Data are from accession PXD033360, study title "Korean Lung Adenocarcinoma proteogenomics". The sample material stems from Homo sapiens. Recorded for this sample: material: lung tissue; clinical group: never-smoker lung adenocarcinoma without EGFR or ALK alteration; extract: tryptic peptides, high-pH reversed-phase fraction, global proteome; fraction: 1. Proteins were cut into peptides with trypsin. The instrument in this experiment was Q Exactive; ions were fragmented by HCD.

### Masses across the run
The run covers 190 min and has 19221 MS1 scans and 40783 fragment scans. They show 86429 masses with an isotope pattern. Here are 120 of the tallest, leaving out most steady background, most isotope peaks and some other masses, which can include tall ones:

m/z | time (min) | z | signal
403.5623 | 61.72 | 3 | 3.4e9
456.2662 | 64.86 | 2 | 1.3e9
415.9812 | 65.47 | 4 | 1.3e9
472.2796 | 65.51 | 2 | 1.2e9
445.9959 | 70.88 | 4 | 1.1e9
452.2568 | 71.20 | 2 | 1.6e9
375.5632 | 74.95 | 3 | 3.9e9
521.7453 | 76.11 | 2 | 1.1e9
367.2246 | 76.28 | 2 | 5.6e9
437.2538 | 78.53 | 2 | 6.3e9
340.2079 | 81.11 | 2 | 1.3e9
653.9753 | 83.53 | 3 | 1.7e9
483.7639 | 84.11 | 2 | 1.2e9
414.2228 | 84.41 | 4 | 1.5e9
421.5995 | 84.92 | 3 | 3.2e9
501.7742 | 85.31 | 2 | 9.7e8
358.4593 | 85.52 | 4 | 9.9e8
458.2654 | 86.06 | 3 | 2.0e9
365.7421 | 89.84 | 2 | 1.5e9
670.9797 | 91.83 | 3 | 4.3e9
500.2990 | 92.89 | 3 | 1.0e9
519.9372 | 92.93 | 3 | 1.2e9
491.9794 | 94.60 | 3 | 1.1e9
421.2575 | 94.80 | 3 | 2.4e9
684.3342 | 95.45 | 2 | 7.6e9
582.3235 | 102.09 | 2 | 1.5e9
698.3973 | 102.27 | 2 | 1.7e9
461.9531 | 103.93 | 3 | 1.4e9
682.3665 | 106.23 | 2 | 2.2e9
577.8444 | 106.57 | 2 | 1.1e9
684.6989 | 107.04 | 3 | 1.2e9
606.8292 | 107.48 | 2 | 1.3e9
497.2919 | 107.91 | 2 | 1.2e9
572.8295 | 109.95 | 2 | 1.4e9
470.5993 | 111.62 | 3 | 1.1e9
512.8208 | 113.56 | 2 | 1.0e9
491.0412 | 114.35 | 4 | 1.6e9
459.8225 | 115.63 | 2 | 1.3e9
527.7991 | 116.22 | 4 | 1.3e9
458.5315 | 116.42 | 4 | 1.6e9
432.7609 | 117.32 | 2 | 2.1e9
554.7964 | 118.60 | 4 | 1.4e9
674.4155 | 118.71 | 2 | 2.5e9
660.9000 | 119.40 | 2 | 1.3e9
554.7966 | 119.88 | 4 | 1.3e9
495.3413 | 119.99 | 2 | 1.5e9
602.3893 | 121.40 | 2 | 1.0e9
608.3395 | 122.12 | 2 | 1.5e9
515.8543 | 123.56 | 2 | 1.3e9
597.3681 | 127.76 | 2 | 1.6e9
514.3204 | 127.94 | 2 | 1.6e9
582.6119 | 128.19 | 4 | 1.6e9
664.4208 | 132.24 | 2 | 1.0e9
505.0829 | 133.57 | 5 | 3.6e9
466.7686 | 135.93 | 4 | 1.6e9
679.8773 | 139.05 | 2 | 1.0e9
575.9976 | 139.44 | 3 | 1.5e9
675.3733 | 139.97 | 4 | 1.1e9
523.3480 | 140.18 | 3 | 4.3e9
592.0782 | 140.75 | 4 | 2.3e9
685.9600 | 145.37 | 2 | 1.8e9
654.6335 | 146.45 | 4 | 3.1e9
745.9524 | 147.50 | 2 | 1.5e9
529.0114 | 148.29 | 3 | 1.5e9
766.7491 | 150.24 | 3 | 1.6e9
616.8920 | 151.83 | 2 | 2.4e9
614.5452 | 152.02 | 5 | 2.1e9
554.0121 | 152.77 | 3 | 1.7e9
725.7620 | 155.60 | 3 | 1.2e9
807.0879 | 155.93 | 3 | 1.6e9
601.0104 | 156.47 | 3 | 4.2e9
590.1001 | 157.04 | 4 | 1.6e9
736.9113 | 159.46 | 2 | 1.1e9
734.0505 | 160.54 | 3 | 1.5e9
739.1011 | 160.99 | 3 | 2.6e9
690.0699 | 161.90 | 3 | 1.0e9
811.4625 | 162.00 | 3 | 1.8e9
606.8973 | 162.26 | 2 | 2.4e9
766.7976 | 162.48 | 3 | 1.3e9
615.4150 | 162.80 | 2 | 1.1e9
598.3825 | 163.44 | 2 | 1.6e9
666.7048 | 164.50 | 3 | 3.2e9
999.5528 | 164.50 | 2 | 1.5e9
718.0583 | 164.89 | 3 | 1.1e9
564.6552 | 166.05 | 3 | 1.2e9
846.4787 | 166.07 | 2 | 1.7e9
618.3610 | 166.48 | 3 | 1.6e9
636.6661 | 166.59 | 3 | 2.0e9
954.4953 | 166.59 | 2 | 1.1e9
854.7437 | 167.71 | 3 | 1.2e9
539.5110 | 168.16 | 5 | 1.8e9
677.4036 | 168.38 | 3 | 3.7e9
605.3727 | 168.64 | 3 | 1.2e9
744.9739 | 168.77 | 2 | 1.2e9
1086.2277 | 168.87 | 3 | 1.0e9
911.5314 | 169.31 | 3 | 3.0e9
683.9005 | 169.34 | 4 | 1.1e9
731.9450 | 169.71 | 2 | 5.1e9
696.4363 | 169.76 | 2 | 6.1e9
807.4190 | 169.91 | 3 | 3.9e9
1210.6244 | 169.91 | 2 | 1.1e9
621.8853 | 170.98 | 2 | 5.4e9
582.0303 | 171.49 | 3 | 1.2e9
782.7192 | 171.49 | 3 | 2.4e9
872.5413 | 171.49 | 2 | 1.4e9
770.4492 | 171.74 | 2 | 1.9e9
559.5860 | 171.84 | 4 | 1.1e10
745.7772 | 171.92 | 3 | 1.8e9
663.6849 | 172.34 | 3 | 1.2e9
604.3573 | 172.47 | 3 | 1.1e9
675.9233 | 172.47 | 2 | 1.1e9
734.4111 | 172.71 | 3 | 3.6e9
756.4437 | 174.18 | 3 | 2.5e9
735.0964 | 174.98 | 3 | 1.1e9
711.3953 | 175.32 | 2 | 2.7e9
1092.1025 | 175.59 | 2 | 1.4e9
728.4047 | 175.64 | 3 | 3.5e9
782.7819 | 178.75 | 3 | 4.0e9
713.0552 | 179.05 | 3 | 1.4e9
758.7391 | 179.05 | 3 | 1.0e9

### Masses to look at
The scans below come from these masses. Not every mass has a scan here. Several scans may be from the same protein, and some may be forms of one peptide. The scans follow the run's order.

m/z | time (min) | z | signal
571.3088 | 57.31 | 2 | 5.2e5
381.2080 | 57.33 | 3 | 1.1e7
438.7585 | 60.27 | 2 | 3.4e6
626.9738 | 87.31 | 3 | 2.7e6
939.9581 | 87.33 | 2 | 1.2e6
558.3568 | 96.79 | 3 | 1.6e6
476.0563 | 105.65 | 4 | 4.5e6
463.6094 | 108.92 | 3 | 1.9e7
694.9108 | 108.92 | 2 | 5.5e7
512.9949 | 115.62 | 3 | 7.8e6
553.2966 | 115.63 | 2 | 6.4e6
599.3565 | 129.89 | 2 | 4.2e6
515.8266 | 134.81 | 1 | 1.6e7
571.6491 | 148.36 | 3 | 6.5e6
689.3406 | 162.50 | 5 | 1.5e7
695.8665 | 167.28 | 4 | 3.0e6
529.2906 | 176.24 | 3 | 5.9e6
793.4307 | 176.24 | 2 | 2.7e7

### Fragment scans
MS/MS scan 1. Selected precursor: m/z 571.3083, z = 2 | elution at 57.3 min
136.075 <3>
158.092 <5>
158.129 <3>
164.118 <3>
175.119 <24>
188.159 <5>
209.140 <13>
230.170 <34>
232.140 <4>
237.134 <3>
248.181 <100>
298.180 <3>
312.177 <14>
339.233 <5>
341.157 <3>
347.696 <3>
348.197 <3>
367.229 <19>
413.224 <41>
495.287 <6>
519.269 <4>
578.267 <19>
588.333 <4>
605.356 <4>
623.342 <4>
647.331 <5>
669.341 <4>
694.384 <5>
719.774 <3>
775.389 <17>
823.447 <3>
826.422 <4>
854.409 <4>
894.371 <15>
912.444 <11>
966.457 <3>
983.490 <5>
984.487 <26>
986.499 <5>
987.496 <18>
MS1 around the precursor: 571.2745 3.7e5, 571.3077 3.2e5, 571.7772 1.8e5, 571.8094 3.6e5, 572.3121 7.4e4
Ions assigned:
158.092 → y1-NH3
175.119 → y1
230.170 → whole tag
339.233 → a1
347.696 → b4²⁺
367.229 → b1
495.287 → b2
519.269 → y4
623.342 → b3
647.331 → y5
694.384 → b4
775.389 → y6
826.422 → a5
854.409 → b5
Ranking:
1) [TMT6plex]-HQQAC[Carbamidomethyl]LR (high, 99%)
Protein: Pleckstrin homology domain-containing family A member 5 (PLEKHA5, Q9HAU0)

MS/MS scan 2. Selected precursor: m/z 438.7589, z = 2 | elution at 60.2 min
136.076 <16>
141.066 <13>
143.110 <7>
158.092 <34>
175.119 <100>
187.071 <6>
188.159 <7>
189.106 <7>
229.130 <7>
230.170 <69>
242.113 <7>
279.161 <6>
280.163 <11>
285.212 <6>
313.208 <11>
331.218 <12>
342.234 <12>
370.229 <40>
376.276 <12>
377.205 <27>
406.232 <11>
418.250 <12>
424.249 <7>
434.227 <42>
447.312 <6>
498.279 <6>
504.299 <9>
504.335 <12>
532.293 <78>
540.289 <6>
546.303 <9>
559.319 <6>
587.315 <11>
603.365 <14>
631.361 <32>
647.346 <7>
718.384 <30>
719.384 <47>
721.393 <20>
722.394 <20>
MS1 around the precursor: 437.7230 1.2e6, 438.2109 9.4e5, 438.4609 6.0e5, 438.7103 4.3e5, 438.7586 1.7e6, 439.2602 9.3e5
Ions assigned:
158.092 → y1-NH3
175.119 → y1
229.130 → y2-NH3
230.170 → whole tag
331.218 → b1
370.229 → b2-H2O
504.299 → a4
532.293 → b4
546.303 → y6
603.365 → a5
631.361 → b5
Ranking:
1) [TMT6plex]-TGGSVAR (low, 50%)
Protein: Microtubule organization protein AKNA (AKNA, Q7Z591), if the peptide is right

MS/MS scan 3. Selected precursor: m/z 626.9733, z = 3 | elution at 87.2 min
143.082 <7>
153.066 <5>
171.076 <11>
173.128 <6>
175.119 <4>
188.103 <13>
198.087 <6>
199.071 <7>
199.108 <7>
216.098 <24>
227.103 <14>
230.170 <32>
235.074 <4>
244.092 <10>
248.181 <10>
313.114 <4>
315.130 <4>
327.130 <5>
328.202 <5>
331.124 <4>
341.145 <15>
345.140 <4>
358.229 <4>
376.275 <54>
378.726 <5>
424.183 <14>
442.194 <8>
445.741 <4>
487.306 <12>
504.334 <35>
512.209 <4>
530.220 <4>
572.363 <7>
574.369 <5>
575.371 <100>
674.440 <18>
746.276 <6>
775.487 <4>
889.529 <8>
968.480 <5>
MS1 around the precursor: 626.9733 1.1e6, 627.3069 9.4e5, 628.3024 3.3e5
Ions assigned:
188.103 → a2
198.087 → b2-H2O
199.071 → b2-NH3
199.108 → int(PE-CO)
216.098 → b2
227.103 → int(PE)
230.170 → whole tag
235.074 → int(SM[Oxidation])
244.092 → int(DQ)
313.114 → b3-H2O
315.130 → int(DQA)
327.130 → int(TDQ-H2O)
331.124 → b3
341.145 → int(PEN)
345.140 → int(TDQ)
376.275 → y1
442.194 → int(PENT)
487.306 → y2-NH3
504.334 → y2
512.209 → b5-H2O
530.220 → b5
575.371 → y3
674.440 → y4
746.276 → b7-H2O
775.487 → y5
889.529 → y6
Ranking:
1) NTDQASM[Oxidation]PENTVAQK[TMT6plex] (high, 98%)
Protein: Myosin-10 (MYH10, P35580)

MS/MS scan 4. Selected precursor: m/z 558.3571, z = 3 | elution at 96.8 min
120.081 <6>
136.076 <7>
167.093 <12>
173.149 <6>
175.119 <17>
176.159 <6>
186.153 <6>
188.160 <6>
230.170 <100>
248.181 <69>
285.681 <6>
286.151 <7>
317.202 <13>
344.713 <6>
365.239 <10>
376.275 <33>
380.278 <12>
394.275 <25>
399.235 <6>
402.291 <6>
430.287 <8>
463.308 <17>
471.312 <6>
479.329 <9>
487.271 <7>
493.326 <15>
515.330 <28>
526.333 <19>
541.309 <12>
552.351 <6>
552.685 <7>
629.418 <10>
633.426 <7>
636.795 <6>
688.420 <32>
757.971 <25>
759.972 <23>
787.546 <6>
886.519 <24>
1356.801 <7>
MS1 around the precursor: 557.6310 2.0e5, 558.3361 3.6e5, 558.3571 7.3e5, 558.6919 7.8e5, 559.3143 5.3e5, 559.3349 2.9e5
Ions assigned:
230.170 → whole tag
317.202 → b1
344.713 → y4²⁺
376.275 → y1
394.275 → b3²⁺
402.291 → a2
430.287 → b2
463.308 → y2
493.326 → b5²⁺
552.351 → p-H2O³⁺
552.685 → p-NH3³⁺
688.420 → y4
787.546 → b3
886.519 → y6
Ranking:
1) [TMT6plex]-SLK[TMT6plex]PTPQSK[TMT6plex] (high, 99%)
Protein: Espin (ESPN, B1AK53)

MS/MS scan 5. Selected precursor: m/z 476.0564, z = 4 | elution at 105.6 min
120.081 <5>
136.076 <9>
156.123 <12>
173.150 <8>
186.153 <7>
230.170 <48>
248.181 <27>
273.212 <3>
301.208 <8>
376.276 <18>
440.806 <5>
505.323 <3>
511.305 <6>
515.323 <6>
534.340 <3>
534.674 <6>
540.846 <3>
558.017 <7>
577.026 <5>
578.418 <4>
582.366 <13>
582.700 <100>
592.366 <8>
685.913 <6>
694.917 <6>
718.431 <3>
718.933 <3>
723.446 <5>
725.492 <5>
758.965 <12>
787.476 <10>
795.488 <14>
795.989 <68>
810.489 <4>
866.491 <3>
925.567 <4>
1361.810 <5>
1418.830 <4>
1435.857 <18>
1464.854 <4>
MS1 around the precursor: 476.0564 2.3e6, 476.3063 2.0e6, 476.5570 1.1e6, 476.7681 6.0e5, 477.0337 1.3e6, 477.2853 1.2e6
Ions assigned:
120.081 → immonium F
136.076 → immonium Y
230.170 → whole tag
273.212 → a1
301.208 → b1
376.276 → y1
440.806 → y3²⁺
505.323 → y4²⁺
511.305 → b5²⁺
534.340 → y7³⁺
534.674 → y7³⁺ isotope
540.846 → y5²⁺
Ranking:
1) [TMT6plex]-AYK[TMT6plex]AEFK[TMT6plex]K[TMT6plex] (fairly high, 90%)
Protein: Annexin A11 (ANXA11, P50995)

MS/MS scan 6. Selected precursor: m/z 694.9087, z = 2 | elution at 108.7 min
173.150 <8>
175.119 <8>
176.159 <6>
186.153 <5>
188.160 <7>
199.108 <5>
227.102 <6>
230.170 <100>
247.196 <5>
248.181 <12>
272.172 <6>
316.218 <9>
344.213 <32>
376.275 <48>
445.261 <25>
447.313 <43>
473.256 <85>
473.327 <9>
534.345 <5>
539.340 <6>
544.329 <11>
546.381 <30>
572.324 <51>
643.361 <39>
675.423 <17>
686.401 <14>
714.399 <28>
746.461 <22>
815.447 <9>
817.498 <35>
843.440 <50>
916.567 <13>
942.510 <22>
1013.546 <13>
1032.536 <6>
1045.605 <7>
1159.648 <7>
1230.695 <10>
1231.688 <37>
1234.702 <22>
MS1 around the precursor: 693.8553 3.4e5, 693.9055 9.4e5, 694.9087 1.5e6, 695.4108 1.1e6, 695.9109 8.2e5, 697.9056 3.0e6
Ions assigned:
230.170 → whole tag
316.218 → a1
344.213 → b1
376.275 → y1
445.261 → a2
447.313 → y2
473.256 → b2
544.329 → a3
546.381 → y3
572.324 → b3
643.361 → b4
675.423 → y4
686.401 → p-NH3²⁺
714.399 → b5
746.461 → y5
815.447 → a6
817.498 → y6
843.440 → b6
916.567 → y7
942.510 → b7
1013.546 → b8
1045.605 → y8
Ranking:
1) [TMT6plex]-NEVAAEVAK[TMT6plex] (high, 99%)
Protein: Methionine--tRNA ligase, cytoplasmic (MARS1, P56192)

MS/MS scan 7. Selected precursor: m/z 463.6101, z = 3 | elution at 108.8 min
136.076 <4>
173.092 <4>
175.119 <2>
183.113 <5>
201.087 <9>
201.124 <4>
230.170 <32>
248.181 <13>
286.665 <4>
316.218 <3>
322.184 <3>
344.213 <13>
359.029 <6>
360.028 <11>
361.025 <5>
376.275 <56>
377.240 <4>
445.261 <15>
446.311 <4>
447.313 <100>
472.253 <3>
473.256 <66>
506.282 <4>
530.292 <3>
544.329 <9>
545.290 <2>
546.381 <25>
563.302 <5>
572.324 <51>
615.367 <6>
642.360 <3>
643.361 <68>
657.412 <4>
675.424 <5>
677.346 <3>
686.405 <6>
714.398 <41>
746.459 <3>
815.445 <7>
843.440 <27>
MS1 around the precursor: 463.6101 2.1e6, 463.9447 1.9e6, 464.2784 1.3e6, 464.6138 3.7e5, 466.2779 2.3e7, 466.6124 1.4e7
The same neutral mass as scan 6, in a different charge state and at about the same time. Shared peaks include scan 6's b4, b5, b6, y1, y2, y3, y4 and y5.
Ions assigned:
173.092 → int(AE-CO)
201.087 → int(AE)
230.170 → whole tag
316.218 → a1
344.213 → b1
376.275 → y1
445.261 → a2
447.313 → y2
473.256 → b2
544.329 → a3
546.381 → y3
572.324 → b3
615.367 → a4
643.361 → b4
657.412 → y4-H2O
675.424 → y4
686.405 → a5
714.398 → b5
746.459 → y5
815.445 → a6
843.440 → b6
Ranking:
1) [TMT6plex]-NEVAAEVAK[TMT6plex] (high, 99%)
Protein: Methionine--tRNA ligase, cytoplasmic (MARS1, P56192)

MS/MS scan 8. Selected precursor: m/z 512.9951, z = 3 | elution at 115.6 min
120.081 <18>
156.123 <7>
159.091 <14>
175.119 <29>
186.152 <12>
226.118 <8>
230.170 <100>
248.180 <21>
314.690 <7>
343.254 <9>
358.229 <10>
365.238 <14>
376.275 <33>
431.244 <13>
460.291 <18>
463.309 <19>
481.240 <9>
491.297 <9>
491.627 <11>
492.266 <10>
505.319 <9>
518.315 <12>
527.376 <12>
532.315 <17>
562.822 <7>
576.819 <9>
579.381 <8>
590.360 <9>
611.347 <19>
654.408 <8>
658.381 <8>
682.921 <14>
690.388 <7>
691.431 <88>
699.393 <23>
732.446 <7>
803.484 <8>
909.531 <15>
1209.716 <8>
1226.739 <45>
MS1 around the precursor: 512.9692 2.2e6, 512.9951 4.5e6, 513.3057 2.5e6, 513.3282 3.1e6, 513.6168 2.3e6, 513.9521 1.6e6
Ions assigned:
120.081 → immonium F
230.170 → whole tag
376.275 → y1
460.291 → b4²⁺
505.319 → y2
732.446 → y4
803.484 → y5
Ranking:
1) [TMT6plex]-FK[TMT6plex]ANLEK[TMT6plex] (fairly high, 90%)
Protein: Myosin-10 (MYH10, P35580)

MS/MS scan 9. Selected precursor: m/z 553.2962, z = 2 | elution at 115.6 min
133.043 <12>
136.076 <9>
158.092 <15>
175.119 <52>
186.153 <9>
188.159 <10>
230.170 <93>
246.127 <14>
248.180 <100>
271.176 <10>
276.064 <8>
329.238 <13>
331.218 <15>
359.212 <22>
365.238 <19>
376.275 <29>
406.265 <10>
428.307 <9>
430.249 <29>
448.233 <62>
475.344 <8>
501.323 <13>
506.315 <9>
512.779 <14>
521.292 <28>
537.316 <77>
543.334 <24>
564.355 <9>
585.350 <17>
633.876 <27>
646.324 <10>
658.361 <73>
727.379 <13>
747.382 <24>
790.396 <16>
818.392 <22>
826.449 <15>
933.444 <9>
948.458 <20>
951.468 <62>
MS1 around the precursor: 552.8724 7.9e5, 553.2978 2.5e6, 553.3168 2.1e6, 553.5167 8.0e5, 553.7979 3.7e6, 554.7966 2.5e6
Ions assigned:
133.043 → immonium C(cam)
158.092 → y1-NH3
175.119 → y1
230.170 → whole tag
271.176 → y2-NH3
331.218 → a1
359.212 → b1
430.249 → b2
448.233 → y3
543.334 → b3
658.361 → b4
747.382 → y6
790.396 → a5
818.392 → b5
Ranking:
1) [TMT6plex]-EALDC[Carbamidomethyl]LR (high, 99%)
Protein: Alpha-1-acid glycoprotein 1 (ORM1, P02763)

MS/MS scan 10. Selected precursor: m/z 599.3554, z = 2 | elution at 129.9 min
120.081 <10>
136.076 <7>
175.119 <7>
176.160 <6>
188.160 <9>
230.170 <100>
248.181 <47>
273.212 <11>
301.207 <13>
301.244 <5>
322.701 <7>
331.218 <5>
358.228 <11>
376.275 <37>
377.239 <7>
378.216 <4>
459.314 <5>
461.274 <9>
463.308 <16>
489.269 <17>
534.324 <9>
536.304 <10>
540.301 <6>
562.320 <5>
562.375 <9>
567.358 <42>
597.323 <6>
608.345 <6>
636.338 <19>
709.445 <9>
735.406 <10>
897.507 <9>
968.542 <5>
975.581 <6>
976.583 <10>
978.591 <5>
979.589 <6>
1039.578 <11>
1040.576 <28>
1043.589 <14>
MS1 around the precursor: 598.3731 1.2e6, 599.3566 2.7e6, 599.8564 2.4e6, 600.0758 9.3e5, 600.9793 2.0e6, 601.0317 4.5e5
Ions assigned:
120.081 → immonium F
230.170 → whole tag
273.212 → a1
301.207 → b1
358.228 → b2
376.275 → y1
461.274 → a3
463.308 → y2
489.269 → b3
562.375 → y3
608.345 → a4
636.338 → b4
709.445 → y4
735.406 → b5
897.507 → y6
Ranking:
1) [TMT6plex]-AGMFVSK[TMT6plex] (high, 99%)
Protein: Methionine--tRNA ligase, cytoplasmic (MARS1, P56192)

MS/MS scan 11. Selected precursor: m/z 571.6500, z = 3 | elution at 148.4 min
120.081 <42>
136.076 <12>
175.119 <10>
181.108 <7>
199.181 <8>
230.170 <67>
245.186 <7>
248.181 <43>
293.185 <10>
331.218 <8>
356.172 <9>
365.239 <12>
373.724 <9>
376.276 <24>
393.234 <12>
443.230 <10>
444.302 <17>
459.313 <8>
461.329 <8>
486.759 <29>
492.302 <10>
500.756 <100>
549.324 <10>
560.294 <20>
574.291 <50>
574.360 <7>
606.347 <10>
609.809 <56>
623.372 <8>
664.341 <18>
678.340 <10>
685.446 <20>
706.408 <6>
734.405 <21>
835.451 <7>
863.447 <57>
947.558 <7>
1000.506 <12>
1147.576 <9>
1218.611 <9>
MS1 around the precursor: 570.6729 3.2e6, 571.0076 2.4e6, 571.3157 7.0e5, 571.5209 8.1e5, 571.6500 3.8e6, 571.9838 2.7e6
Ions assigned:
120.081 → immonium F
136.076 → immonium Y
230.170 → whole tag
245.186 → y2
356.172 → int(HFA)
365.239 → a1
393.234 → b1
492.302 → b2
500.756 → b7²⁺
549.324 → b3
574.291 → b8²⁺
606.347 → b4
609.809 → b9²⁺
678.340 → b10²⁺
706.408 → a5
734.405 → b5
835.451 → a6
863.447 → b6
1000.506 → b7
1147.576 → b8
1218.611 → b9
Ranking:
1) [TMT6plex]-YVGGQEHFAHLLI (high, 99%)
Protein: Alpha-1-acid glycoprotein 1 (ORM1, P02763)

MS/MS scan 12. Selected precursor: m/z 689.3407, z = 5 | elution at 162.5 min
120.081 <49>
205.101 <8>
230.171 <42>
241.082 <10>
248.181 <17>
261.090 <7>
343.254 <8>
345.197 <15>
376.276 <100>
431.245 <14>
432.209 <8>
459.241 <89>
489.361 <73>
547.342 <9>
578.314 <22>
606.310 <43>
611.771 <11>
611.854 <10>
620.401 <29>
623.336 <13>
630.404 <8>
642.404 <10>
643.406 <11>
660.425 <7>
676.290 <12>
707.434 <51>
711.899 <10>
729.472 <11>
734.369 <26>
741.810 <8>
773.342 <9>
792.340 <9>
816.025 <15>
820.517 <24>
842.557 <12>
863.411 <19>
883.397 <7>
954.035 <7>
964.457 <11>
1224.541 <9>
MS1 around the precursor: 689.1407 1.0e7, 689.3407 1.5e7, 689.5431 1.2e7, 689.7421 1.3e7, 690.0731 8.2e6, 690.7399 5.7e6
Ions assigned:
120.081 → immonium F
230.171 → whole tag
261.090 → int(ME)
345.197 → b1
376.276 → y1
431.245 → a2
459.241 → b2
489.361 → y2
578.314 → a3
606.310 → b3
620.401 → y3
707.434 → y4
734.369 → b4
820.517 → y5
863.411 → b5
964.457 → b6
1224.541 → b8
Ranking:
1) [TMT6plex]-DNFQETMEAM[Oxidation]HIMGFSHEEILSMLK[TMT6plex] (low, 45%)
2) [TMT6plex]-DNFQETMEAMHIM[Oxidation]GFSHEEILSMLK[TMT6plex] (low, 40%)
3) [TMT6plex]-DNFQETM[Oxidation]EAMHIMGFSHEEILSMLK[TMT6plex] (very low, 5%)
The fragments leave the site open.
Protein: Myosin-10 (MYH10, P35580)

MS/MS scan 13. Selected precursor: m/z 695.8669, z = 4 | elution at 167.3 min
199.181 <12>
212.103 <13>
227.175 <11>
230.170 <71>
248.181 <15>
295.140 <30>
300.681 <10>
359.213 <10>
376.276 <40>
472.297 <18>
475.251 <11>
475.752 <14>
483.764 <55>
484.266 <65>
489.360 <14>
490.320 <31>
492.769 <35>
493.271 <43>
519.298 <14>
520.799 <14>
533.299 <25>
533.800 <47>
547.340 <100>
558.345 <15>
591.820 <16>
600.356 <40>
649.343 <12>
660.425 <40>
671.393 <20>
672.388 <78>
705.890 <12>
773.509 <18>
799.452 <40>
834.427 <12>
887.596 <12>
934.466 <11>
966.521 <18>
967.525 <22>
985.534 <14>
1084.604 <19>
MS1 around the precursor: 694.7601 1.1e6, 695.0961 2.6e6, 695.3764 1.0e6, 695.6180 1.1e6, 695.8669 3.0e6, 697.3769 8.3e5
Ions assigned:
230.170 → whole tag
359.213 → b1
472.297 → b2
591.820 → y8²⁺
600.356 → b3
671.393 → b4
799.452 → b5
834.427 → y12²⁺
934.466 → y14²⁺
Ranking:
1) [TMT6plex]-ELQAQIAELQEDFESEK[TMT6plex]ASR as its M+1 isotope (fairly high, 90%)
Protein: Myosin-10 (MYH10, P35580)

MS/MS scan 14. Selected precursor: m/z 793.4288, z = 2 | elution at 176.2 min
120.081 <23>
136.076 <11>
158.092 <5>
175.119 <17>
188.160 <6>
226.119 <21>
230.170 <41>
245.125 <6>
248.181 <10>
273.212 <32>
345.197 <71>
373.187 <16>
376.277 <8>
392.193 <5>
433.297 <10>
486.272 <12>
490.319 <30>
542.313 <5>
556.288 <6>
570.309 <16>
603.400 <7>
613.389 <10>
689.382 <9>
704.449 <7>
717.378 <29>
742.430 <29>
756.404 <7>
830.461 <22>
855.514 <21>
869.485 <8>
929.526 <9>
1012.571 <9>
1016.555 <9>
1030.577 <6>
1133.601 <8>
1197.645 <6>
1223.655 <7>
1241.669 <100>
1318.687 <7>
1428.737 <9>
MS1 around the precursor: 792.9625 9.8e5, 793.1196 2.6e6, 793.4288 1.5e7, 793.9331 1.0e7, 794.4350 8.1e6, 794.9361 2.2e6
Ions assigned:
120.081 → immonium F
158.092 → y1-NH3
175.119 → y1
226.119 → int(PQ)
230.170 → whole tag
245.125 → y2-NH3
345.197 → b1
373.187 → int(PQF)
392.193 → y3-NH3
486.272 → int(PQFL)
542.313 → a3
556.288 → y4
570.309 → b3
689.382 → a4
717.378 → b4
756.404 → y6
830.461 → b5
869.485 → y7
929.526 → b6
1012.571 → b7-H2O
1016.555 → y8
1030.577 → b7
1223.655 → y10-H2O
1241.669 → y10
Ranking:
1) [TMT6plex]-DPQFLVTFFSR (high, 99%)
Protein: UPF0598 protein C8orf82 (C8orf82, Q6P1X6)

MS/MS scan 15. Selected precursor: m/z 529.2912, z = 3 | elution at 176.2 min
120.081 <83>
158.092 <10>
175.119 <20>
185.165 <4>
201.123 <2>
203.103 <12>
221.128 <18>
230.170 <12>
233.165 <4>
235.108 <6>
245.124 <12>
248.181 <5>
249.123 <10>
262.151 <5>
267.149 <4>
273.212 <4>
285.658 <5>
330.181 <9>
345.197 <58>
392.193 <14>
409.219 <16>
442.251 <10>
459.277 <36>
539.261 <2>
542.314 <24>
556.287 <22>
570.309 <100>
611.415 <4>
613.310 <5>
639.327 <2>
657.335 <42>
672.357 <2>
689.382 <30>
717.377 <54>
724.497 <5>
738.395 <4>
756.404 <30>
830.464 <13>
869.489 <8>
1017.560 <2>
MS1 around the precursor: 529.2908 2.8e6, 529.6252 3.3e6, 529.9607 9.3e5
The same neutral mass as scan 14, in a different charge state and at about the same time. Recurring here: scan 14's b1, b3, b4, b5, y1, y4, y6 and y7.
Ions assigned:
120.081 → immonium F
158.092 → y1-NH3
175.119 → y1
201.123 → int(VT)
221.128 → int(TF-CO)
230.170 → whole tag
235.108 → int(FS)
245.124 → y2-NH3
249.123 → int(TF)
262.151 → y2
345.197 → b1
392.193 → y3-NH3
409.219 → y3
442.251 → b2
539.261 → y4-NH3
542.314 → a3
556.287 → y4
570.309 → b3
639.327 → y5-H2O
657.335 → y5
689.382 → a4
717.377 → b4
738.395 → y6-H2O
756.404 → y6
830.464 → b5
869.489 → y7
Ranking:
1) [TMT6plex]-DPQFLVTFFSR (high, 99%)
Protein: UPF0598 protein C8orf82 (C8orf82, Q6P1X6)

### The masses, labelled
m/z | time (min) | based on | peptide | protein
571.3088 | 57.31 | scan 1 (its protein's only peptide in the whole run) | [TMT6plex]-HQQAC[Carbamidomethyl]LR | PLEKHA5 (rests on one peptide)
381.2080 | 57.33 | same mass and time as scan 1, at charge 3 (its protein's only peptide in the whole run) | [TMT6plex]-HQQAC[Carbamidomethyl]LR | PLEKHA5 (rests on one peptide)
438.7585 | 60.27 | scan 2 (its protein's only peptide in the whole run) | [TMT6plex]-TGGSVAR (uncertain) | AKNA, if the peptide is right (rests on one peptide)
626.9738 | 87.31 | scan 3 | NTDQASM[Oxidation]PENTVAQK[TMT6plex] | MYH10
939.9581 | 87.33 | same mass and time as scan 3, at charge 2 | NTDQASM[Oxidation]PENTVAQK[TMT6plex] | MYH10
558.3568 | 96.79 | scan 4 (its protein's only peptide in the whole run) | [TMT6plex]-SLK[TMT6plex]PTPQSK[TMT6plex] | ESPN (rests on one peptide)
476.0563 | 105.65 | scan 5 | [TMT6plex]-AYK[TMT6plex]AEFK[TMT6plex]K[TMT6plex] | ANXA11
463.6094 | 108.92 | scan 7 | [TMT6plex]-NEVAAEVAK[TMT6plex] | MARS1
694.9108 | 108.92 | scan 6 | [TMT6plex]-NEVAAEVAK[TMT6plex] | MARS1
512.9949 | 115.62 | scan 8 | [TMT6plex]-FK[TMT6plex]ANLEK[TMT6plex] | MYH10
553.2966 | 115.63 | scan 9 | [TMT6plex]-EALDC[Carbamidomethyl]LR | ORM1
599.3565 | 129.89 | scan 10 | [TMT6plex]-AGMFVSK[TMT6plex] | MARS1
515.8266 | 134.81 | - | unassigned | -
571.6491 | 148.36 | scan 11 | [TMT6plex]-YVGGQEHFAHLLI | ORM1
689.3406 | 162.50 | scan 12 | [TMT6plex]-DNFQETMEAM[Oxidation]HIMGFSHEEILSMLK[TMT6plex] (site uncertain) | MYH10
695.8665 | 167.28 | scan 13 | [TMT6plex]-ELQAQIAELQEDFESEK[TMT6plex]ASR as its M+1 isotope | MYH10
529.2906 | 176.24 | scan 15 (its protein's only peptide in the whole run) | [TMT6plex]-DPQFLVTFFSR | C8orf82 (rests on one peptide)
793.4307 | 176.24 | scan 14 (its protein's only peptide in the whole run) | [TMT6plex]-DPQFLVTFFSR | C8orf82 (rests on one peptide)

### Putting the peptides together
- Scans 3, 8, 12 and 13: 4 peptides of Myosin-10 (MYH10, P35580). These scans cover residues 324-348, 366-380, 1115-1134 and 1218-1224 of its 1976 residues.
- Scans 6, 7 and 10: 2 peptides of Methionine--tRNA ligase, cytoplasmic (MARS1, P56192). These scans cover residues 657-663 and 867-875 of its 900 residues.
- Scans 9 and 11: 2 peptides of Alpha-1-acid glycoprotein 1 (ORM1, P02763). These scans cover residues 109-121 and 161-167 of its 201 residues.